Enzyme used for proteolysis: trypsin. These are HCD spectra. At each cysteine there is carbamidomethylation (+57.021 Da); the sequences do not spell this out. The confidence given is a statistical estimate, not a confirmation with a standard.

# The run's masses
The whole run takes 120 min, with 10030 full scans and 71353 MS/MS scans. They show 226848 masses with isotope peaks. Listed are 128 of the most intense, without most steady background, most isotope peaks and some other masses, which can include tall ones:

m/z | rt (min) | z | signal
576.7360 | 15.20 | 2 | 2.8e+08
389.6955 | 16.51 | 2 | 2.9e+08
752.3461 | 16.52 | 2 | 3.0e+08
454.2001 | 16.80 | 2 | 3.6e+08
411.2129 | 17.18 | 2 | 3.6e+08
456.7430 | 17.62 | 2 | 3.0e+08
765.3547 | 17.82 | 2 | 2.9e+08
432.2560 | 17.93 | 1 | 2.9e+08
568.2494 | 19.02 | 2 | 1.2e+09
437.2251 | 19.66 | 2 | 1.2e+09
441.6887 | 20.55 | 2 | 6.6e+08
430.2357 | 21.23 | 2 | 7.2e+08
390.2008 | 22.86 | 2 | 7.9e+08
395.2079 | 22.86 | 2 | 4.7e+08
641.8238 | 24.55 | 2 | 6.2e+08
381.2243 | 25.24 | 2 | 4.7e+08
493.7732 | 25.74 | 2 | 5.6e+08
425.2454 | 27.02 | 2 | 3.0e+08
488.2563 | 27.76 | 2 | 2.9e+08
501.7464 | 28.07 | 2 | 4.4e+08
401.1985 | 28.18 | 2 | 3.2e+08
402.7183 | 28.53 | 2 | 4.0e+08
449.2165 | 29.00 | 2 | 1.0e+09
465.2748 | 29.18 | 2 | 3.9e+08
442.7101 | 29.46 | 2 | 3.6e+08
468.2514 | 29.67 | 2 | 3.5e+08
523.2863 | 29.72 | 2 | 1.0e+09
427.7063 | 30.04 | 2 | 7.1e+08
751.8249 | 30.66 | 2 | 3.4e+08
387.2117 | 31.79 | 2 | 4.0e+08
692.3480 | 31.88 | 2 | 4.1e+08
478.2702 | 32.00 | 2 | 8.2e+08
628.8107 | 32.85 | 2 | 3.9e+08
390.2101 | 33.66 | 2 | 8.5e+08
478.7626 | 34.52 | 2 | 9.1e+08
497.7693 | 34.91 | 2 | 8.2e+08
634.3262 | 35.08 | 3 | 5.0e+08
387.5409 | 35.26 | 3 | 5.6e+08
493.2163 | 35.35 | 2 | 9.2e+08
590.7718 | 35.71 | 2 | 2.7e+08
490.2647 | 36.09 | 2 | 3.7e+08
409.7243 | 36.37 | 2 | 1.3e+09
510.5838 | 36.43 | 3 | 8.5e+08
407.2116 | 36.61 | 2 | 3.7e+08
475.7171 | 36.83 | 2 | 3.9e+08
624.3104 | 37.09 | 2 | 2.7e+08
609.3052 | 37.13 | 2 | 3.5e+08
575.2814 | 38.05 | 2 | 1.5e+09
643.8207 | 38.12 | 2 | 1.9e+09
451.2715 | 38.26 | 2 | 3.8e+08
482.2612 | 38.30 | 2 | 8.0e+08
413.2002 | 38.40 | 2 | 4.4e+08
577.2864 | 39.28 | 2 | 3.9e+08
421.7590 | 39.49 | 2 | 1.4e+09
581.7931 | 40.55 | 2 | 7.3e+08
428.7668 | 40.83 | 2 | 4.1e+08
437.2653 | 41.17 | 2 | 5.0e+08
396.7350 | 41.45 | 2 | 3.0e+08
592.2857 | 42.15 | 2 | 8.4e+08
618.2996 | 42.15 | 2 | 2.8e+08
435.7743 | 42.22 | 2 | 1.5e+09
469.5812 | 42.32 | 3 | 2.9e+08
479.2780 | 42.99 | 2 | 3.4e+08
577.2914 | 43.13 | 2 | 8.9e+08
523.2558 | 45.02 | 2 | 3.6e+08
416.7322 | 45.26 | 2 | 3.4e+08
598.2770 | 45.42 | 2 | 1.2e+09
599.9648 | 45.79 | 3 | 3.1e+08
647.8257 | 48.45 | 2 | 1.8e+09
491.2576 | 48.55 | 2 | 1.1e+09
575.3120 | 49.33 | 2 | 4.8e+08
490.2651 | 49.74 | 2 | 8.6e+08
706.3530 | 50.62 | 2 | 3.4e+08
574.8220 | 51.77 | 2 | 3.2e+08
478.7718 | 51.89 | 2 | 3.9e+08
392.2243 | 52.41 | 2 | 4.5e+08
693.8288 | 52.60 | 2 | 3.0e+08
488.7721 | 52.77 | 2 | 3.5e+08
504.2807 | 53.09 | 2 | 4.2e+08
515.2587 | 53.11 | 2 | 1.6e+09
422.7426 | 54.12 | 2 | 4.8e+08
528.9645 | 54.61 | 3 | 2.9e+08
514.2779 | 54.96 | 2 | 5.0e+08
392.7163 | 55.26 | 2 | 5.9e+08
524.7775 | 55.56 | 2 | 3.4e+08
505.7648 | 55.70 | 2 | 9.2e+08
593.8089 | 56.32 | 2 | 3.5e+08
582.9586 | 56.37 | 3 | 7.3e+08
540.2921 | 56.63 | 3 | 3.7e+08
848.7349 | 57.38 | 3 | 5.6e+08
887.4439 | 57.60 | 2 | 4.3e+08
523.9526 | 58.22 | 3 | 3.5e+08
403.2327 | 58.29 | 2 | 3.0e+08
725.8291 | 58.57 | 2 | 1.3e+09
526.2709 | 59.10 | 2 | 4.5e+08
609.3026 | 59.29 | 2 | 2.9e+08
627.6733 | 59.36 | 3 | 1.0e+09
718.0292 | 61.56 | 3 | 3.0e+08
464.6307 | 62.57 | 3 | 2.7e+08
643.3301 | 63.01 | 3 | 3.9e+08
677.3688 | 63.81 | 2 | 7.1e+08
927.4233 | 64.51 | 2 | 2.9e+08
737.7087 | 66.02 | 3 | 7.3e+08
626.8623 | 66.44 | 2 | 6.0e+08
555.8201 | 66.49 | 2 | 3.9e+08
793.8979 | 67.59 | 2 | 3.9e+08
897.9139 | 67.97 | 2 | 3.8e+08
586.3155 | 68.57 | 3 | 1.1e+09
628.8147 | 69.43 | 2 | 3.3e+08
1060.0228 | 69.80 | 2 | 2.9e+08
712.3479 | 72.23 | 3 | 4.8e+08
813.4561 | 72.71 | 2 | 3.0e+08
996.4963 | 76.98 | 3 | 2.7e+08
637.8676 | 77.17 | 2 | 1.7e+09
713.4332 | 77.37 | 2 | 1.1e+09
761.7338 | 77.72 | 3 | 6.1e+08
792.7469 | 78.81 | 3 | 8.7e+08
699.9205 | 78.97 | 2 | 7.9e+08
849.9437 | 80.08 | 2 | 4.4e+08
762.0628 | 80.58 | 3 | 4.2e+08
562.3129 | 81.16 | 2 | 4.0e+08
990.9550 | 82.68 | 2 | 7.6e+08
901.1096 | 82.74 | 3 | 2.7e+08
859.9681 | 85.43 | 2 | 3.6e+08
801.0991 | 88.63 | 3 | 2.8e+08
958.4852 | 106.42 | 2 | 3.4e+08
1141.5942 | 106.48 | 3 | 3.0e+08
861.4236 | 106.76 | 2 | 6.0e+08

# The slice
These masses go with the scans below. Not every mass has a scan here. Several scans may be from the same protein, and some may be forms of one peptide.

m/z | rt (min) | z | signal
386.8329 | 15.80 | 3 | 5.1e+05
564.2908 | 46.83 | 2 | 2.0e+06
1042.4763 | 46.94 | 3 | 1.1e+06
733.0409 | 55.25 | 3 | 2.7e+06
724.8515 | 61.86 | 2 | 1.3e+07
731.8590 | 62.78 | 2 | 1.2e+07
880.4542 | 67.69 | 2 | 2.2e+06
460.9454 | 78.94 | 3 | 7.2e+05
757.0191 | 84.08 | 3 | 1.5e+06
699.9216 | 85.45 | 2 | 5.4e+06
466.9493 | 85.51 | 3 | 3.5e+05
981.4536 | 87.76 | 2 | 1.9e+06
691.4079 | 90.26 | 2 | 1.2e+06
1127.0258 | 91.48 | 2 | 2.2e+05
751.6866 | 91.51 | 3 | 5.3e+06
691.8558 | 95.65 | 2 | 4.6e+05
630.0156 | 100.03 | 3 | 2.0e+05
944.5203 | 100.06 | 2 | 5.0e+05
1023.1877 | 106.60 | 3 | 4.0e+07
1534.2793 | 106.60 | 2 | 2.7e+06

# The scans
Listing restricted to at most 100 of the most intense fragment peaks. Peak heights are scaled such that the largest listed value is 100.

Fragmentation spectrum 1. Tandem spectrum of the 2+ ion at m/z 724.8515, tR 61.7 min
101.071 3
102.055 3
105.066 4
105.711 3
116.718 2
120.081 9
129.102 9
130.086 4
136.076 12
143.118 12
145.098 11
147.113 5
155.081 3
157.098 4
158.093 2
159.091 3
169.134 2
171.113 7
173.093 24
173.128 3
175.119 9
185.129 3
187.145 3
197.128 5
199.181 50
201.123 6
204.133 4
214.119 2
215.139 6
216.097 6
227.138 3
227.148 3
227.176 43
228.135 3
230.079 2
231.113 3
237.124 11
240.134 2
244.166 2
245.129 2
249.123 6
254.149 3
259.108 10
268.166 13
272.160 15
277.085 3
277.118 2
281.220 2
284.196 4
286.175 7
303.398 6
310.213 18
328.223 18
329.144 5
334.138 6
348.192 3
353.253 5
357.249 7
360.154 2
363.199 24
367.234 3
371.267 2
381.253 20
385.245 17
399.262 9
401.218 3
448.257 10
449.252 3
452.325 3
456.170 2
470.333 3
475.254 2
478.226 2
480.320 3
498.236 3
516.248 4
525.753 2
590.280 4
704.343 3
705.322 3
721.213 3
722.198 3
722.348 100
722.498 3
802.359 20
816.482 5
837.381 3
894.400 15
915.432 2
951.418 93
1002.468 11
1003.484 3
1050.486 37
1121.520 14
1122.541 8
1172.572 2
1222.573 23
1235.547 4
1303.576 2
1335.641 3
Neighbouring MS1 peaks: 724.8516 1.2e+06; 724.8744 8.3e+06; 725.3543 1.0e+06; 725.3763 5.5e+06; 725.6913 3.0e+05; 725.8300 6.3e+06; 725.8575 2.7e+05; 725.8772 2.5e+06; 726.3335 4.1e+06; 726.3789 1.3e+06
Fragment annotation: 147.113 -> y1 +K, 475.254 -> y4 +QAE, 590.280 -> y5 +D, 802.359 -> y7 +PD, 915.432 -> y8 +I, 1002.468 -> y9 +S, 1172.572 -> y11 +GI, 277.118 -> b2 +EF, 334.138 -> b3 +G, 129.102 -> y1-H2O, 130.086 -> y1-NH3, 259.108 -> b2-H2O, 516.248 -> b5-H2O, 102.055 -> a1, 249.123 -> a2, 101.071 -> imm(Q), 120.081 -> imm(F)
Leading candidate: EFGISIPDDQAEK 90%

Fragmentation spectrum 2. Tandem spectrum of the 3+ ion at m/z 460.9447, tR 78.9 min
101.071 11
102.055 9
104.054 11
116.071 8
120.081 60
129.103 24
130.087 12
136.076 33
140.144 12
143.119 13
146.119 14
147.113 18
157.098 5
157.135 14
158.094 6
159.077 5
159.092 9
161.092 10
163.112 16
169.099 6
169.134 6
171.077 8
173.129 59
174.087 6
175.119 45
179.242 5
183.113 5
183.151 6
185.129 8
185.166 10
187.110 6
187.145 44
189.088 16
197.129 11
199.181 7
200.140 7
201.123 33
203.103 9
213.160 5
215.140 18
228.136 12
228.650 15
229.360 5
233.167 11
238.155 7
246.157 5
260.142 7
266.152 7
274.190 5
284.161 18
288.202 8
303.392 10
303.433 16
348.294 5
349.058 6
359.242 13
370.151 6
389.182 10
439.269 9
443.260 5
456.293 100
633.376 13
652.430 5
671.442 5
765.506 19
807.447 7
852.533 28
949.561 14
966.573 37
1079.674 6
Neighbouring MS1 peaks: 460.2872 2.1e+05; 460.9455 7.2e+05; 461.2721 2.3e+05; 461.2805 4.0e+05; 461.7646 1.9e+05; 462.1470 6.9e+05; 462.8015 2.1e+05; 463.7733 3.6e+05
Fragment annotation: 175.119 -> y1 +R, 288.202 -> y2 +L, 359.242 -> y3 +A, 456.293 -> y4 +P, 228.650 -> y4(2+), 765.506 -> y7 +LT(-18.01)L, 852.533 -> y8 +S, 966.573 -> y9 +N, 1079.674 -> y10 +L, 201.123 -> b2 +IS, 158.094 -> y1-NH3, 439.269 -> y4-NH3, 949.561 -> y9-NH3, 183.113 -> b2-H2O, 284.161 -> b3-H2O, 173.129 -> a2, 157.135 -> internal AL-CO, 161.092 -> internal ST-CO, 169.099 -> internal PA, 169.134 -> internal LT(-18.01)-CO, 171.077 -> internal ST-H2O, 185.129 -> internal AL, 187.145 -> internal TL-CO, 189.088 -> internal ST, 197.129 -> internal LT(-18.01), 200.140 -> internal LN-CO, 215.140 -> internal TL, 228.136 -> internal LN
Leading candidate: ISTLNSLT(-18.01)LPALR 80%

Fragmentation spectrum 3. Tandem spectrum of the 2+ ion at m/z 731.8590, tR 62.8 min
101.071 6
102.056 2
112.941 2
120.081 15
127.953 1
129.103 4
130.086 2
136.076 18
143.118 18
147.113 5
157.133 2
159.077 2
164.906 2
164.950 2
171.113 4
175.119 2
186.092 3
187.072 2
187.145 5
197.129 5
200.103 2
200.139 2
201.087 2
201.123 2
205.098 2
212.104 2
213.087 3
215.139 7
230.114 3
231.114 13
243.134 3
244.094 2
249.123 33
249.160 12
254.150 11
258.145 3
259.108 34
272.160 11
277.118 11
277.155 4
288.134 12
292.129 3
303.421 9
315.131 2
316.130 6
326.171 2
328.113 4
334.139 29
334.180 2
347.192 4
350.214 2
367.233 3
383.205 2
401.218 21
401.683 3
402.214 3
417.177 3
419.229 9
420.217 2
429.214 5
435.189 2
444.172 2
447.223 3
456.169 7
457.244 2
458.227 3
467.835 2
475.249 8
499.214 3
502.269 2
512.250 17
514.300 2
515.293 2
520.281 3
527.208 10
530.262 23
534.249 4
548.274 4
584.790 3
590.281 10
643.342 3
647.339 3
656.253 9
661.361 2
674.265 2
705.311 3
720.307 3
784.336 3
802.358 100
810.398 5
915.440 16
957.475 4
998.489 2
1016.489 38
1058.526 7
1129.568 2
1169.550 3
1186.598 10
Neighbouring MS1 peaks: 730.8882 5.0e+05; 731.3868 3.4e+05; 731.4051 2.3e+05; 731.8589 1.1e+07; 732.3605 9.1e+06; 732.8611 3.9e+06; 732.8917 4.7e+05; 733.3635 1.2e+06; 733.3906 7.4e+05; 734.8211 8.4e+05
Fragment annotation: -
Leading candidate: none found

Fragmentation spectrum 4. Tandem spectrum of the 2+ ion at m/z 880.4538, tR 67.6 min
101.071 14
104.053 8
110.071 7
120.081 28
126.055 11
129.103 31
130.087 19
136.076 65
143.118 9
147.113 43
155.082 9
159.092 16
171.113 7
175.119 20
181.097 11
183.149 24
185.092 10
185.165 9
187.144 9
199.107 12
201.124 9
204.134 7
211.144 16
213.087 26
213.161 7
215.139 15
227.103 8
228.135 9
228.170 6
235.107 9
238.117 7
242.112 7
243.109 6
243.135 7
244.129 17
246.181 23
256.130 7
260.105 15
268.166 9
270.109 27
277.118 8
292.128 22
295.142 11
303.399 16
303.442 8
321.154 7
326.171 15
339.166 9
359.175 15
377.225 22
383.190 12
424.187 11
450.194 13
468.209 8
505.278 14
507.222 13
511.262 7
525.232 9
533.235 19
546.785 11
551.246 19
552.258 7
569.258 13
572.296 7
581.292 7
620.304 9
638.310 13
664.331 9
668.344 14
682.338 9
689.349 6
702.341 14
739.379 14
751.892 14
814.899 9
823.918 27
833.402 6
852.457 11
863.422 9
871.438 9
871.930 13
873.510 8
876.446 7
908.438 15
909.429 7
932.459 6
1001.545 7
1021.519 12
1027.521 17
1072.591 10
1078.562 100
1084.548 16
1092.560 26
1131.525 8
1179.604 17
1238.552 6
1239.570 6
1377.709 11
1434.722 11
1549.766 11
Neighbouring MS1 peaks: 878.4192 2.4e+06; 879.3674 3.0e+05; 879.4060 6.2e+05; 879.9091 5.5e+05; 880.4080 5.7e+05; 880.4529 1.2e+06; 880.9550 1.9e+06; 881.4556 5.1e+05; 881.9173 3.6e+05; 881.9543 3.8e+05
Fragment annotation: -
Leading candidate: none found

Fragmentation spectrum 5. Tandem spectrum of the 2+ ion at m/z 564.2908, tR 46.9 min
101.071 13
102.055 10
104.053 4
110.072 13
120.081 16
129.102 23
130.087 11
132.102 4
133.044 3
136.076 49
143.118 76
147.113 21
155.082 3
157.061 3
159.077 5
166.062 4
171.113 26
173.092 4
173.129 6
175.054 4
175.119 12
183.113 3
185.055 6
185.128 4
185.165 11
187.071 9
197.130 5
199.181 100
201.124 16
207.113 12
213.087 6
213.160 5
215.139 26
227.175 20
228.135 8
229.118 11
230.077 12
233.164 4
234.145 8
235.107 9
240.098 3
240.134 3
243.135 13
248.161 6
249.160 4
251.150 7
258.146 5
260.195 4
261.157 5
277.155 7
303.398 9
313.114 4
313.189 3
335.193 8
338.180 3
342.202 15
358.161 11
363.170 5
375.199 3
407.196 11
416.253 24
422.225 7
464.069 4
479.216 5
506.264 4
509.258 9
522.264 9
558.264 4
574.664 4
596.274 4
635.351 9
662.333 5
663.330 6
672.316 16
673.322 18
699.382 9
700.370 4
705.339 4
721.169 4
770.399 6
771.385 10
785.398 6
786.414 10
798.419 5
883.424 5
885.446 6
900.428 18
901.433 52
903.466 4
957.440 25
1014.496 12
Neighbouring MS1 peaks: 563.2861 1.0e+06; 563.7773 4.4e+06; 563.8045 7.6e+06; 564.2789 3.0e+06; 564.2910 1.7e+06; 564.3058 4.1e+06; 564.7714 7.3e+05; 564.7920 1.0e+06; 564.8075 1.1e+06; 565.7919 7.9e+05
Fragment annotation: 147.113 -> y1 +K, 248.161 -> y2 +T, 416.253 -> y4 +PA, 699.382 -> y6 +PW, 885.446 -> y8 +DA, 1014.496 -> y9 +E, 243.135 -> b2 +LE, 358.161 -> b3 +D, 129.102 -> y1-H2O, 130.087 -> y1-NH3, 215.139 -> a2, 102.055 -> imm(E)
Leading candidate: LEDAPWPATK 90%

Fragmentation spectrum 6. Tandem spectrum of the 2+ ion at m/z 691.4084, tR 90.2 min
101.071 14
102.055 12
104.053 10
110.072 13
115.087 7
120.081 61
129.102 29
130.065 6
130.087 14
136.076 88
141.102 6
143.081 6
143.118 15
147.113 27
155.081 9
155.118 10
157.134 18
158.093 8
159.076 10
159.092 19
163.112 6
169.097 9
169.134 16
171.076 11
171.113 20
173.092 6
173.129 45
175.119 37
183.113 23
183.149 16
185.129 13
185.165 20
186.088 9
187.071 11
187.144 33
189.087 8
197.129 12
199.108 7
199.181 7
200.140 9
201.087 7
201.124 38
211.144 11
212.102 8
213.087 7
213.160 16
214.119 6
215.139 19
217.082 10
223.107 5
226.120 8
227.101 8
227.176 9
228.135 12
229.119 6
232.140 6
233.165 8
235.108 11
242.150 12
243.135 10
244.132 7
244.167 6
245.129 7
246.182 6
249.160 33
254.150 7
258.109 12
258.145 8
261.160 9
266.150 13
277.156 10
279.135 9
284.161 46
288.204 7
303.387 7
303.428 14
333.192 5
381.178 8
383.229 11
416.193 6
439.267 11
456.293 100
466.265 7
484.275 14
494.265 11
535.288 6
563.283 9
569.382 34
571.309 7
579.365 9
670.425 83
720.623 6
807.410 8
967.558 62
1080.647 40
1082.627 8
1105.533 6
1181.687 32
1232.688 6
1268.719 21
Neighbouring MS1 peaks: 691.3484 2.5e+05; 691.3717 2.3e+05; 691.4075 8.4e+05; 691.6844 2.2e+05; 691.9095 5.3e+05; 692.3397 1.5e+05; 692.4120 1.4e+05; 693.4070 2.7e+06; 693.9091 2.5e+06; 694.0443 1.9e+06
Fragment annotation: 175.119 -> y1 +R, 288.204 -> y2 +L, 456.293 -> y4 +PA, 569.382 -> y5 +L, 670.425 -> y6 +T, 967.558 -> y9 +N(-17.03)SL, 1080.647 -> y10 +L, 1181.687 -> y11 +T, 1268.719 -> y12 +S, 201.124 -> b2 +IS, 158.093 -> y1-NH3, 439.267 -> y4-NH3, 183.113 -> b2-H2O, 284.161 -> b3-H2O, 494.265 -> b5-H2O, 173.129 -> a2, 383.229 -> internal TLPA
Leading candidate: ISTLN(-17.03)SLTLPALR 70%

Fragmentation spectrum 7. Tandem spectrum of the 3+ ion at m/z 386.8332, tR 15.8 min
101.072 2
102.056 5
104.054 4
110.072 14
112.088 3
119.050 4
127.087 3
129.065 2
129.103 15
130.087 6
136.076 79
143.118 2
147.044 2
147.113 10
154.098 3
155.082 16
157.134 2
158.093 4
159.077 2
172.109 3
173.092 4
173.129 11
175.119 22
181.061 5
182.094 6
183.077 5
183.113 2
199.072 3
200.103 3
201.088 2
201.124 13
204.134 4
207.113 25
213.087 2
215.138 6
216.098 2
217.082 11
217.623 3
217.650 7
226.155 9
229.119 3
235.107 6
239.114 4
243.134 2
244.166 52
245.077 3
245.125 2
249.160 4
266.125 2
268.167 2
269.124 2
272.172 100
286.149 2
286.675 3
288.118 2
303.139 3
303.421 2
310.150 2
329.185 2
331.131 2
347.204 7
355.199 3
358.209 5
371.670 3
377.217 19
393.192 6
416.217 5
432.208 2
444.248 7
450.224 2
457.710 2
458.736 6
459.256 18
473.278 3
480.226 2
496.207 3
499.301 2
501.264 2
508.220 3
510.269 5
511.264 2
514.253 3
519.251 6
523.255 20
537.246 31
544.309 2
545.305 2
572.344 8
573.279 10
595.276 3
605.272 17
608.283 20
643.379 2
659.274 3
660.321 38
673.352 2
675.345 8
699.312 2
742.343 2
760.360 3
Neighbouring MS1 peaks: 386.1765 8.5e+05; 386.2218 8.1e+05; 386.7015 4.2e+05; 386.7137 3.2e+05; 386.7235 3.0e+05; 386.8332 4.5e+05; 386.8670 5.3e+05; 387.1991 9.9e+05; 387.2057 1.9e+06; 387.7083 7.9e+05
Fragment annotation: 175.119 -> y1 +R, 393.192 -> y3 +SM, 508.220 -> y4 +D, 605.272 -> y5 +P, 303.139 -> y5(2+), 371.670 -> y6(2+) +H, 457.710 -> y8(2+) +AT, 245.077 -> b2 +DE, 158.093 -> y1-NH3, 217.082 -> a2, 288.118 -> a3, 102.056 -> imm(E), 104.054 -> imm(M), 110.072 -> imm(H), 112.088 -> imm(R-NH3)
Leading candidate: DEATHPDSMR 80%

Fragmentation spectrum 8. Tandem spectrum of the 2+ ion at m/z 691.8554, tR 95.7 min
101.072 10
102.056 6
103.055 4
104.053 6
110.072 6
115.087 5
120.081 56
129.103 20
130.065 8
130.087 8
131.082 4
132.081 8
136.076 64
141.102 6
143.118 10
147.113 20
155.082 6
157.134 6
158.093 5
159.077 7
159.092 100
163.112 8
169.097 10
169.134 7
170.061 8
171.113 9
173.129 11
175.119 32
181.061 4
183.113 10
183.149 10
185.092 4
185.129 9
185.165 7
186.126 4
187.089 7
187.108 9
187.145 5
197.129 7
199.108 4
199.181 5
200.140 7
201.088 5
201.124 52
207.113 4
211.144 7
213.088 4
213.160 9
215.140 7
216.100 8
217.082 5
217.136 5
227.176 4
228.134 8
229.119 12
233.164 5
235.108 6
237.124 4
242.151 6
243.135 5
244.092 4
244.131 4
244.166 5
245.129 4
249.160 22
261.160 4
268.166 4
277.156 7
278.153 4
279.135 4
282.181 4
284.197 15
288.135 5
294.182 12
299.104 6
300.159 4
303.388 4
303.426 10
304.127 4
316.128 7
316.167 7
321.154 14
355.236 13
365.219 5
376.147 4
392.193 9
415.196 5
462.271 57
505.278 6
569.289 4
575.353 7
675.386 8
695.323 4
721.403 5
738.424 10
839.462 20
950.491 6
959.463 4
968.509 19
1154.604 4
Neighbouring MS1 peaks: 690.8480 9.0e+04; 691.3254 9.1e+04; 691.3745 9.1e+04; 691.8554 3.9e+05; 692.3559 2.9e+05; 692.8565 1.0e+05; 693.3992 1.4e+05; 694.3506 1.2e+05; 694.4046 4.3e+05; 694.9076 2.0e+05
Fragment annotation: 147.113 -> y1 +K, 294.182 -> y2 +F, 365.219 -> y3 +A, 462.271 -> y4 +P, 575.353 -> y5 +L, 738.424 -> y6 +Y, 839.462 -> y7 +T, 968.509 -> y8 +E, 1154.604 -> y9 +W, 229.119 -> b2 +DL, 415.196 -> b3 +W, 129.103 -> y1-H2O, 130.087 -> y1-NH3, 277.156 -> y2-NH3, 950.491 -> y8-H2O, 569.289 -> y9-NH3(2+), 201.124 -> a2, 141.102 -> internal PA-CO, 169.097 -> internal PA, 183.149 -> internal LP-CO, 211.144 -> internal LP, 282.181 -> internal LPA, 288.135 -> internal WE-CO, 316.128 -> internal WE, 316.167 -> internal PAF, 102.056 -> imm(E), 120.081 -> imm(F), 136.076 -> imm(Y), 159.092 -> imm(W)
Leading candidate: DLWETYLPAFK 99%

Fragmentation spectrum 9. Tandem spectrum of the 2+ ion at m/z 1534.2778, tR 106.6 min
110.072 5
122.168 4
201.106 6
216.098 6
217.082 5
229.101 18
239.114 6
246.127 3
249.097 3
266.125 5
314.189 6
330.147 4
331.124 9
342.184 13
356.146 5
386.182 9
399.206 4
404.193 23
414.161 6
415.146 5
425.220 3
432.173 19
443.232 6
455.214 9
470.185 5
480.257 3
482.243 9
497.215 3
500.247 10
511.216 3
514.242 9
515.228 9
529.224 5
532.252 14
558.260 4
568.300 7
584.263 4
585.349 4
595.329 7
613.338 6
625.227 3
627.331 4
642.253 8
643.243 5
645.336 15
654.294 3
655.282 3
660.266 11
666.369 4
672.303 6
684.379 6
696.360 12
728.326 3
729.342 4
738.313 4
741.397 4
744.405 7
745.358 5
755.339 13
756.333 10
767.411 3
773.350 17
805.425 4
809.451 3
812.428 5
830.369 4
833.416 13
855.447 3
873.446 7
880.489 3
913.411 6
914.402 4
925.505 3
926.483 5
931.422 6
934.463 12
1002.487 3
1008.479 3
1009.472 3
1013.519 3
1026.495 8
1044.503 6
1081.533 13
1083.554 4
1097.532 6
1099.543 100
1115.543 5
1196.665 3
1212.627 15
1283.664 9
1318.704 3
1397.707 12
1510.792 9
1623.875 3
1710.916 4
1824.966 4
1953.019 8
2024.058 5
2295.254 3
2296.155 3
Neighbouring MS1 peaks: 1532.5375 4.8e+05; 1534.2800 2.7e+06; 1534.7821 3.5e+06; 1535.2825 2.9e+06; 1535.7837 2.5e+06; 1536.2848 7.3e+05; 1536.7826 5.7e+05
Fragment annotation: 404.193 -> y3 +HTF, 532.252 -> y4 +Q, 645.336 -> y5 +I, 744.405 -> y6 +V, 873.446 -> y7 +E, 1002.487 -> y8 +E, 1099.543 -> y9 +P, 1212.627 -> y10 +L, 1283.664 -> y11 +A, 1397.707 -> y12 +N, 1510.792 -> y13 +L, 1623.875 -> y14 +L, 1710.916 -> y15 +S, 1824.966 -> y16 +N, 1953.019 -> y18 +GA, 2024.058 -> y19 +A, 1318.704 -> y25(2+), 216.098 -> b2 +TN, 331.124 -> b3 +D, 432.173 -> b4 +T, 529.224 -> b5 +P, 660.266 -> b6 +M, 773.350 -> b7 +I, 830.369 -> b8 +G, 931.422 -> b9 +T, 1044.503 -> b10 +L, 1115.543 -> b11 +A, 386.182 -> y3-H2O, 514.242 -> y4-H2O, 515.228 -> y4-NH3, 627.331 -> y5-H2O, 1081.533 -> y9-H2O, 414.161 -> b4-H2O, 415.146 -> b4-NH3, 511.216 -> b5-H2O, 642.253 -> b6-H2O, 643.243 -> b6-NH3, 755.339 -> b7-H2O, 913.411 -> b9-H2O, 1026.495 -> b10-H2O, 1097.532 -> b11-H2O, 745.358 -> a7, 201.106 -> internal PM-CO, 217.082 -> internal DT, 229.101 -> internal PM, 239.114 -> internal HT, 266.125 -> internal QH, 330.147 -> internal TPM, 342.184 -> internal PMI, 356.146 -> internal PEE, 399.206 -> internal PMIG, 443.232 -> internal TPMI, 455.214 -> internal PEEV, 480.257 -> internal IQHT, 568.300 -> internal PEEVI, 613.338 -> internal PMIGTL, 696.360 -> internal PEEVIQ, 110.072 -> imm(H)
Leading candidate: TNDTPMIGTLAGANSLLNALPEEVIQHTF 99%

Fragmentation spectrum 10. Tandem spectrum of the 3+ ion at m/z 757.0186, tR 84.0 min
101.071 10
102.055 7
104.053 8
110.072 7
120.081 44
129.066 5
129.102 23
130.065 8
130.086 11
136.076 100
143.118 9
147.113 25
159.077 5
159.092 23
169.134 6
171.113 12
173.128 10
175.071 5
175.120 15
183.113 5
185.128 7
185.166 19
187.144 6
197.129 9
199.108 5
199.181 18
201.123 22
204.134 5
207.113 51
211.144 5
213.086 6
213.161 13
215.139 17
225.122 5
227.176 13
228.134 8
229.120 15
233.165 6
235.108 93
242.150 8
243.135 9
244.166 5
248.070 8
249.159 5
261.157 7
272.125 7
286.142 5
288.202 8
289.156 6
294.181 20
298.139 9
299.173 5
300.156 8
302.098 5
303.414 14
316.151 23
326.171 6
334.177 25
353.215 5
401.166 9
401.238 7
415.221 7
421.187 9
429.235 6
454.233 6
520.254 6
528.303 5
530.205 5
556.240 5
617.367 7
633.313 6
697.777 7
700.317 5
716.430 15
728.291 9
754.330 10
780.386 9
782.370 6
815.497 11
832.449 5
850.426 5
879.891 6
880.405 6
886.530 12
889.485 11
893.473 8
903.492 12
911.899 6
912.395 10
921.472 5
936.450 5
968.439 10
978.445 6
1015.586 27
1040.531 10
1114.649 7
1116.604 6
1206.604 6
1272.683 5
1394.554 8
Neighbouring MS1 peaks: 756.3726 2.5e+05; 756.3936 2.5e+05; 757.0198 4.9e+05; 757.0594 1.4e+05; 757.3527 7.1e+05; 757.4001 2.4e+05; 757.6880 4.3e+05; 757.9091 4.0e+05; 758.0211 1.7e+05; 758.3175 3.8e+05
Fragment annotation: 147.113 -> y1 +K, 294.181 -> y2 +F, 556.240 -> y4 +M(+15.99)D, 728.291 -> y6 +GD, 421.187 -> y7(2+) +L, 978.445 -> y8 +H, 1394.554 -> y12, 697.777 -> y12(2+), 754.330 -> y13(2+) +L, 911.899 -> y16(2+) +SDI, 968.439 -> y17(2+) +L, 235.108 -> b2 +YA, 334.177 -> b3 +V, 129.102 -> y1-H2O, 130.086 -> y1-NH3, 879.891 -> y16-CH4SO(2+), 207.113 -> a2, 286.142 -> internal LGD, 298.139 -> internal LSD-H2O, 302.098 -> internal GDE, 316.151 -> internal LSD, 415.221 -> internal VLSD, 429.235 -> internal LSDI, 102.055 -> imm(E), 104.053 -> imm(M), 110.072 -> imm(H), 120.081 -> imm(F), 136.076 -> imm(Y), 912.395 -> y16(2+)+i
Leading candidate: YAVLSDILGDEDHLGDM(+15.99)DFK 99%

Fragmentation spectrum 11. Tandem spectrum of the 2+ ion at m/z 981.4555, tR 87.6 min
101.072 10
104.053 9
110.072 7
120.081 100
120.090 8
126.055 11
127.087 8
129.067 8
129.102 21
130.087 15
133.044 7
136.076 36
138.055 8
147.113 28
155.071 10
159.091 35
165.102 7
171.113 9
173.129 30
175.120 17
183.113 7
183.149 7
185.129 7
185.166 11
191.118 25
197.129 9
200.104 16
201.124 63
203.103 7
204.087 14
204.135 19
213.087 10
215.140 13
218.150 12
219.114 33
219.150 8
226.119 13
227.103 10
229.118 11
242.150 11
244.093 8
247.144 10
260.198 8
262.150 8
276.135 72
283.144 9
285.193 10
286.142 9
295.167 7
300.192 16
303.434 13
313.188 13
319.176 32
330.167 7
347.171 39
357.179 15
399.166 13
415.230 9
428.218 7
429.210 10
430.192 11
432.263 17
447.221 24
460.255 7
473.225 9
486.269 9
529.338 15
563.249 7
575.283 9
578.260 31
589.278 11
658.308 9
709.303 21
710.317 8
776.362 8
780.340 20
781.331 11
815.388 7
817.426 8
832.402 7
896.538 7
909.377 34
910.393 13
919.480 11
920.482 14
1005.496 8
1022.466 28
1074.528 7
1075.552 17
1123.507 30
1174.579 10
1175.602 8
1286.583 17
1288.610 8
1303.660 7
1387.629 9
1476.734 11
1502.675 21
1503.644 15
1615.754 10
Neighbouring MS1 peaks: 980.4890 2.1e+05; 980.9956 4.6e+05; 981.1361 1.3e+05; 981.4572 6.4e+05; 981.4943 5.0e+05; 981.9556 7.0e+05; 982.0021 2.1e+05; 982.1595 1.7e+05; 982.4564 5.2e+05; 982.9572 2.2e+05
Fragment annotation: 147.113 -> y1 +K, 204.135 -> y2 +G, 447.221 -> y4 +QD, 578.260 -> y5 +M, 709.303 -> y6 +M, 780.340 -> y7 +A, 909.377 -> y8 +E, 1022.466 -> y9 +I, 1123.507 -> y10 +T, 1286.583 -> y11 +Y, 1387.629 -> y12 +T, 1615.754 -> y14 +LD, 219.114 -> b2 +FA, 276.135 -> b3 +G, 347.171 -> b4 +A, 460.255 -> b5 +L, 575.283 -> b6 +D, 129.102 -> y1-H2O, 130.087 -> y1-NH3, 429.210 -> y4-H2O, 430.192 -> y4-NH3, 191.118 -> a2, 319.176 -> a4, 432.263 -> a5, 129.067 -> internal AG, 185.129 -> internal AL, 197.129 -> internal TI-H2O, 200.104 -> internal AGA, 201.124 -> internal LD-CO, 215.140 -> internal TI, 229.118 -> internal LD, 242.150 -> internal GAL, 244.093 -> internal QD, 313.188 -> internal AGAL, 330.167 -> internal LDT, 357.179 -> internal GALD, 101.072 -> imm(Q), 104.053 -> imm(M), 120.081 -> imm(F), 136.076 -> imm(Y)
Leading candidate: FAGALDTYTIEAMMQDGK 99%

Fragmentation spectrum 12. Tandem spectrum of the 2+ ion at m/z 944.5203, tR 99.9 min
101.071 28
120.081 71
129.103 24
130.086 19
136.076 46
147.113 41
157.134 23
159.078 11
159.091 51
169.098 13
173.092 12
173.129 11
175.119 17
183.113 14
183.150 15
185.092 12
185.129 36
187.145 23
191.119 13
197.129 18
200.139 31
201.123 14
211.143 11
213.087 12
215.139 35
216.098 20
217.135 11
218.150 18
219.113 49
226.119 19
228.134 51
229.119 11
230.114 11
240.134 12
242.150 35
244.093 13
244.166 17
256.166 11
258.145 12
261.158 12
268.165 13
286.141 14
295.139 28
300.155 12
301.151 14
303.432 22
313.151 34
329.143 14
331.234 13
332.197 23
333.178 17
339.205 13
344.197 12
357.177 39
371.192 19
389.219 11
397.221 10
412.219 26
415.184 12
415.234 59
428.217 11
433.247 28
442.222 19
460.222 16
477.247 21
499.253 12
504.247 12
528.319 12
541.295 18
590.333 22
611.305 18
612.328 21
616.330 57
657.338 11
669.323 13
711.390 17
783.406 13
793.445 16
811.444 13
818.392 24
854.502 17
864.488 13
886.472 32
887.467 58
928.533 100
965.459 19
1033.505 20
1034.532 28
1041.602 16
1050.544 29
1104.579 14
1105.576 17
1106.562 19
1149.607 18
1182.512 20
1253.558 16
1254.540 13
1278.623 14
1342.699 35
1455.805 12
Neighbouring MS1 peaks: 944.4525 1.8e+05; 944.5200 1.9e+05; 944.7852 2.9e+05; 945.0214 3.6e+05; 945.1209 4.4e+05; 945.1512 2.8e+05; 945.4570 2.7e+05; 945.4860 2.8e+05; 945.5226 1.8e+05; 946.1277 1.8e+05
Fragment annotation: 147.113 -> y1 +K, 218.150 -> y2 +A, 477.247 -> y4 +QM, 590.333 -> y5 +I, 928.533 -> y9, 1041.602 -> y10 +L, 1342.699 -> y13 +GDE, 1455.805 -> y14 +I, 219.113 -> b2 +FA, 332.197 -> b3 +I, 433.247 -> b4 +T, 129.103 -> y1-H2O, 130.086 -> y1-NH3, 200.139 -> y2-H2O, 201.123 -> y2-NH3, 460.222 -> y4-NH3, 415.234 -> b4-H2O, 528.319 -> b5-H2O, 191.119 -> a2, 226.119 -> internal PAG, 242.150 -> internal AGI, 286.141 -> internal IGD, 339.205 -> internal LPAG, 415.184 -> internal IGDE, 101.071 -> imm(Q), 120.081 -> imm(F)
Leading candidate: FAITIGDELPAGIIQMAK 99%

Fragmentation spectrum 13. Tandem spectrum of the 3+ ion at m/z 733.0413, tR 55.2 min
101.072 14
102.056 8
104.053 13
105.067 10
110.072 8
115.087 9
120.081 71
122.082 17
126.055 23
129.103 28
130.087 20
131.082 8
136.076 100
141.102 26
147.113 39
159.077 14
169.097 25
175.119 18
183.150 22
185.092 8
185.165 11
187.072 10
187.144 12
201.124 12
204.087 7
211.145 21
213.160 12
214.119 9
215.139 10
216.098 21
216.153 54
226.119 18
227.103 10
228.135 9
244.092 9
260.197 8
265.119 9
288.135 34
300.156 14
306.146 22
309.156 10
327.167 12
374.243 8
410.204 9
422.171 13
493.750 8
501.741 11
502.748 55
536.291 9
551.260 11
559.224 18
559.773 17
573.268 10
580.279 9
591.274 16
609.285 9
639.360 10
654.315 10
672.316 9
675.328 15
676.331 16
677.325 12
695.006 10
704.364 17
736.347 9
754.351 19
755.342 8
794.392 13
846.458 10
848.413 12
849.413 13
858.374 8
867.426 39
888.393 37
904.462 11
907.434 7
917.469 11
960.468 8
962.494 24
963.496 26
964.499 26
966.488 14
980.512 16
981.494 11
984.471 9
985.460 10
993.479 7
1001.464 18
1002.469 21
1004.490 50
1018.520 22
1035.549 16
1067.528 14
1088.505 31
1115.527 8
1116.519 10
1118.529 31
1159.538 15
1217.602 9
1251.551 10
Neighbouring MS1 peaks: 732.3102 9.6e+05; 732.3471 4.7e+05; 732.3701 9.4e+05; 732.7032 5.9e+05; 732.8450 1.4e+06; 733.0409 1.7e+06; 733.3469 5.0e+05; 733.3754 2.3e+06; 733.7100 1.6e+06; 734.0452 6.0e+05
Fragment annotation: 147.113 -> y1 +K, 260.197 -> y2 +L, 374.243 -> y3 +N, 639.360 -> y5 +HQ, 907.434 -> y7 +H(+15.99)D, 1004.490 -> y8 +P, 502.748 -> y8(2+), 1118.529 -> y9 +N, 559.773 -> y9(2+), 1217.602 -> y10 +V, 211.145 -> b2 +IP, 704.364 -> b7, 867.426 -> b8 +Y, 980.512 -> b9 +L, 848.413 -> b15(2+), 129.103 -> y1-H2O, 130.087 -> y1-NH3, 493.750 -> y8-H2O(2+), 551.260 -> y9-NH3(2+), 985.460 -> y17-NH3(2+), 849.413 -> b8-H2O, 962.494 -> b9-H2O, 960.468 -> b17-H2O(2+), 183.150 -> a2, 226.119 -> internal PAG, 327.167 -> internal PAGT, 101.072 -> imm(Q), 110.072 -> imm(H), 136.076 -> imm(Y), 963.496 -> b9-H2O+i, 964.499 -> b9-H2O+2i
Leading candidate: IPAGTTYYLVNPH(+15.99)DHQNLK 65%

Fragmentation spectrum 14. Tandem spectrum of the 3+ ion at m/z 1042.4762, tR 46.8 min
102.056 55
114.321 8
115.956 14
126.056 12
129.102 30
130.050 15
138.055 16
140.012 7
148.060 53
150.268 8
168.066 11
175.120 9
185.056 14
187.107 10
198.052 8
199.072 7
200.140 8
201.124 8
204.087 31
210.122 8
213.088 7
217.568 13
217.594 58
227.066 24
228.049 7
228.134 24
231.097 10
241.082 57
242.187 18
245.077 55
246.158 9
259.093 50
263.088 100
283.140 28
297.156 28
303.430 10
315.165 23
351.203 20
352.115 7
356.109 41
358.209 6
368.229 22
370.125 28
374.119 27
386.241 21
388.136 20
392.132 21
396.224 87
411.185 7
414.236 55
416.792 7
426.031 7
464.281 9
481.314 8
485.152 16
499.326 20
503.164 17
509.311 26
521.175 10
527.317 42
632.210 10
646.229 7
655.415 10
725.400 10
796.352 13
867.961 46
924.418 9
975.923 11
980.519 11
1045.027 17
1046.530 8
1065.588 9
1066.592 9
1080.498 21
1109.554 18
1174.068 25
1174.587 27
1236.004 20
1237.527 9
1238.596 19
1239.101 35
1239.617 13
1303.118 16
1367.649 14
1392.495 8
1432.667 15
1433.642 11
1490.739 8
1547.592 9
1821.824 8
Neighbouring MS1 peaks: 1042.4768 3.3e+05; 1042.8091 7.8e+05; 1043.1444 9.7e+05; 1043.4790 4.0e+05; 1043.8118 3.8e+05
Fragment annotation: 148.060 -> y1 +E, 263.088 -> y2 +D, 392.132 -> y3 +E, 521.175 -> y4 +E, 1547.592 -> y12, 1236.004 -> y20(2+), 228.134 -> b3 +GGL, 315.165 -> b4 +S, 414.236 -> b5 +V, 527.317 -> b6 +I, 655.415 -> b7 +K, 1065.588 -> b11, 867.961 -> b16(2+), 980.519 -> b18(2+) +PQ, 1045.027 -> b19(2+) +E, 1109.554 -> b20(2+) +E, 1174.068 -> b21(2+) +E, 1238.596 -> b22(2+) +E, 1303.118 -> b23(2+) +E, 1367.649 -> b24(2+) +E, 130.050 -> y1-H2O, 245.077 -> y2-H2O, 374.119 -> y3-H2O, 503.164 -> y4-H2O, 632.210 -> y5-H2O, 210.122 -> b3-H2O, 297.156 -> b4-H2O, 396.224 -> b5-H2O, 509.311 -> b6-H2O, 368.229 -> b8-NH3(2+), 200.140 -> a3, 386.241 -> a5, 499.326 -> a6, 187.107 -> internal SV, 201.124 -> internal LS, 231.097 -> internal EE-CO, 241.082 -> internal EE-H2O, 242.187 -> internal IK, 259.093 -> internal EE, 370.125 -> internal EEE-H2O, 388.136 -> internal EEE, 411.185 -> internal PPTD, 102.056 -> imm(E), 1066.592 -> b11+i, 1239.101 -> b22(2+)+i
Leading candidate: GGLSVIKPPTDEQQQRPQEEEEEEEDE 99%

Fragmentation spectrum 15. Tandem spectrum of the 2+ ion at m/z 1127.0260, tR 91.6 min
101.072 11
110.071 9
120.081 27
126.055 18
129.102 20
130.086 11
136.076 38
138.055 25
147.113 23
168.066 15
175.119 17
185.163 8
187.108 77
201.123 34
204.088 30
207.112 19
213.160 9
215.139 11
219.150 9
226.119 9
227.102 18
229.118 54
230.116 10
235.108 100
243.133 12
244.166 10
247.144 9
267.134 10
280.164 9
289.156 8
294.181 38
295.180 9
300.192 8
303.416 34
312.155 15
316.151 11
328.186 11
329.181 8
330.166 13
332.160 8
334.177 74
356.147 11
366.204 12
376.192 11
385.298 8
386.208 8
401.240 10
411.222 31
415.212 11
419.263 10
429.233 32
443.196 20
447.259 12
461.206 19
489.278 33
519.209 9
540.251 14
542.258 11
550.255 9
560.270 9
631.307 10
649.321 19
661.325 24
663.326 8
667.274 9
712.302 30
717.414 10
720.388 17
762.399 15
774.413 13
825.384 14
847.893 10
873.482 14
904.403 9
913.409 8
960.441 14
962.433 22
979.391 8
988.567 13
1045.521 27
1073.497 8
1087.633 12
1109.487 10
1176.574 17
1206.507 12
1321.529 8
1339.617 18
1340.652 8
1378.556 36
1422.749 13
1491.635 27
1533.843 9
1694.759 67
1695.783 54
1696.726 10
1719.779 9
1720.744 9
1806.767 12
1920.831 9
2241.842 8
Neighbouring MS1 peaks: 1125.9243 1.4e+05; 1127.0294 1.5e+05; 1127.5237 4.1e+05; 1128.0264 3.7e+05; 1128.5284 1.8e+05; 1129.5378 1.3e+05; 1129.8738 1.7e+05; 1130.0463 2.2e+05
Against scan 10, this peptide measures about 16.00 Da lighter. The peaks in common include that scan's b2, b3, y1 and y2. Shifted by that mass, divided by the ion's charge: that scan's y4 to 540.251, y6 to 712.302, y8 to 962.433, y12 to 1378.556, y17(2+) to 960.441.
Fragment annotation: 147.113 -> y1 +K, 294.181 -> y2 +F, 540.251 -> y4 +MD, 712.302 -> y6 +GD, 825.384 -> y7 +L, 962.433 -> y8 +H, 1206.507 -> y10 +ED, 1321.529 -> y11 +D, 1378.556 -> y12 +G, 1491.635 -> y13 +L, 1719.779 -> y15 +DI, 1806.767 -> y16 +S, 960.441 -> y17(2+) +L, 235.108 -> b2 +YA, 334.177 -> b3 +V, 447.259 -> b4 +L, 649.321 -> b6 +SD, 762.399 -> b7 +I, 1176.574 -> b11, 129.102 -> y1-H2O, 130.086 -> y1-NH3, 631.307 -> b6-H2O, 1695.783 -> b16-H2O, 207.112 -> a2, 419.263 -> a4, 300.192 -> internal VLS, 316.151 -> internal LSD, 429.233 -> internal LSDI, 110.071 -> imm(H), 120.081 -> imm(F), 136.076 -> imm(Y)
Leading candidate: YAVLSDILGDEDHLGDMDFK 99%

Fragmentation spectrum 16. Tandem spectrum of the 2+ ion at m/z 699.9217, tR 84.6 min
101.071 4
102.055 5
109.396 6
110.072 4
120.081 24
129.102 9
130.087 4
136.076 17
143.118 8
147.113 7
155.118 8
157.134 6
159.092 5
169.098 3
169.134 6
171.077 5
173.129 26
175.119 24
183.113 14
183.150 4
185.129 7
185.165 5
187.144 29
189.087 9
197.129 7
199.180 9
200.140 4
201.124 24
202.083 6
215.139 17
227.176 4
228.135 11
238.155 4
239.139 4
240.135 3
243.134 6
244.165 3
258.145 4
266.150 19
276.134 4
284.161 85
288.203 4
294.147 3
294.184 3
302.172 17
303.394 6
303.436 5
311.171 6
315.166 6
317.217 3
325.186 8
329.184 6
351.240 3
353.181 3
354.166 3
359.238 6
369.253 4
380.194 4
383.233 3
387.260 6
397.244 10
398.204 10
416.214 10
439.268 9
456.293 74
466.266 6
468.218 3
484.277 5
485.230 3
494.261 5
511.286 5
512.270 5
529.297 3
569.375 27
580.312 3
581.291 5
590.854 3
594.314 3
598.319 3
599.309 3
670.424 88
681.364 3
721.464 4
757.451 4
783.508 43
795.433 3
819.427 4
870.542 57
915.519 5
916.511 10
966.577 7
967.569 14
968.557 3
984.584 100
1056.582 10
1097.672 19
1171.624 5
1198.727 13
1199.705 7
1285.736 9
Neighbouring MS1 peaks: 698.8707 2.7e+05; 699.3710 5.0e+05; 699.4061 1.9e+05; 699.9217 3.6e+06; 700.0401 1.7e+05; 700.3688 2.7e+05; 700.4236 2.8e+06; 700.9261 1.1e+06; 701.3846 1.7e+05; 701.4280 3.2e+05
Fragment annotation: 175.119 -> y1 +R, 288.203 -> y2 +L, 359.238 -> y3 +A, 456.293 -> y4 +P, 569.375 -> y5 +L, 670.424 -> y6 +T, 783.508 -> y7 +L, 870.542 -> y8 +S, 984.584 -> y9 +N, 1097.672 -> y10 +L, 1198.727 -> y11 +T, 1285.736 -> y12 +S, 201.124 -> b2 +IS, 302.172 -> b3 +T, 529.297 -> b5 +LN, 439.268 -> y4-NH3, 966.577 -> y9-H2O, 484.277 -> y9-NH3(2+), 590.854 -> y11-H2O(2+), 183.113 -> b2-H2O, 284.161 -> b3-H2O, 397.244 -> b4-H2O, 511.286 -> b5-H2O, 512.270 -> b5-NH3, 598.319 -> b6-H2O, 599.309 -> b6-NH3, 173.129 -> a2, 157.134 -> internal AL-CO, 169.098 -> internal PA, 171.077 -> internal ST-H2O, 185.129 -> internal AL, 187.144 -> internal TL-CO, 189.087 -> internal ST, 197.129 -> internal TL-H2O, 200.140 -> internal LN-CO, 202.083 -> internal NS, 215.139 -> internal TL, 228.135 -> internal LN, 311.171 -> internal TLN-H2O, 315.166 -> internal LNS, 329.184 -> internal TLN, 416.214 -> internal STLN
Leading candidate: ISTLNSLTLPALR 99%

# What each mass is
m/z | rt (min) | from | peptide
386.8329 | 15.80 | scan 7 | DEATHPDSMR (uncertain)
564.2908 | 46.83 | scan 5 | LEDAPWPATK
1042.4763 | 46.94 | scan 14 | GGLSVIKPPTDEQQQRPQEEEEEEEDE
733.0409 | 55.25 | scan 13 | IPAGTTYYLVNPH(+15.99)DHQNLK (uncertain)
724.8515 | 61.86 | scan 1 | EFGISIPDDQAEK
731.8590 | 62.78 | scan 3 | unassigned
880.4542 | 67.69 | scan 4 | unassigned
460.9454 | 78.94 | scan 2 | ISTLNSLT(-18.01)LPALR (uncertain)
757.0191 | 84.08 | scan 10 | YAVLSDILGDEDHLGDM(+15.99)DFK
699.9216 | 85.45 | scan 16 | ISTLNSLTLPALR
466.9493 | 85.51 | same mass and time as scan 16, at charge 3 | ISTLNSLTLPALR
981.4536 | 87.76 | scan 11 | FAGALDTYTIEAMMQDGK
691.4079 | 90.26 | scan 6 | ISTLN(-17.03)SLTLPALR (uncertain)
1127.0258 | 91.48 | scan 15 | YAVLSDILGDEDHLGDMDFK
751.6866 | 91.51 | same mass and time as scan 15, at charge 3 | YAVLSDILGDEDHLGDMDFK
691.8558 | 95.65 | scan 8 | DLWETYLPAFK
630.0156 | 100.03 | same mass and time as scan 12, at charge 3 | FAITIGDELPAGIIQMAK
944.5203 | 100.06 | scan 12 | FAITIGDELPAGIIQMAK
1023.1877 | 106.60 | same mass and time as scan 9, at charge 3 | TNDTPMIGTLAGANSLLNALPEEVIQHTF
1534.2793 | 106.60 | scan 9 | TNDTPMIGTLAGANSLLNALPEEVIQHTF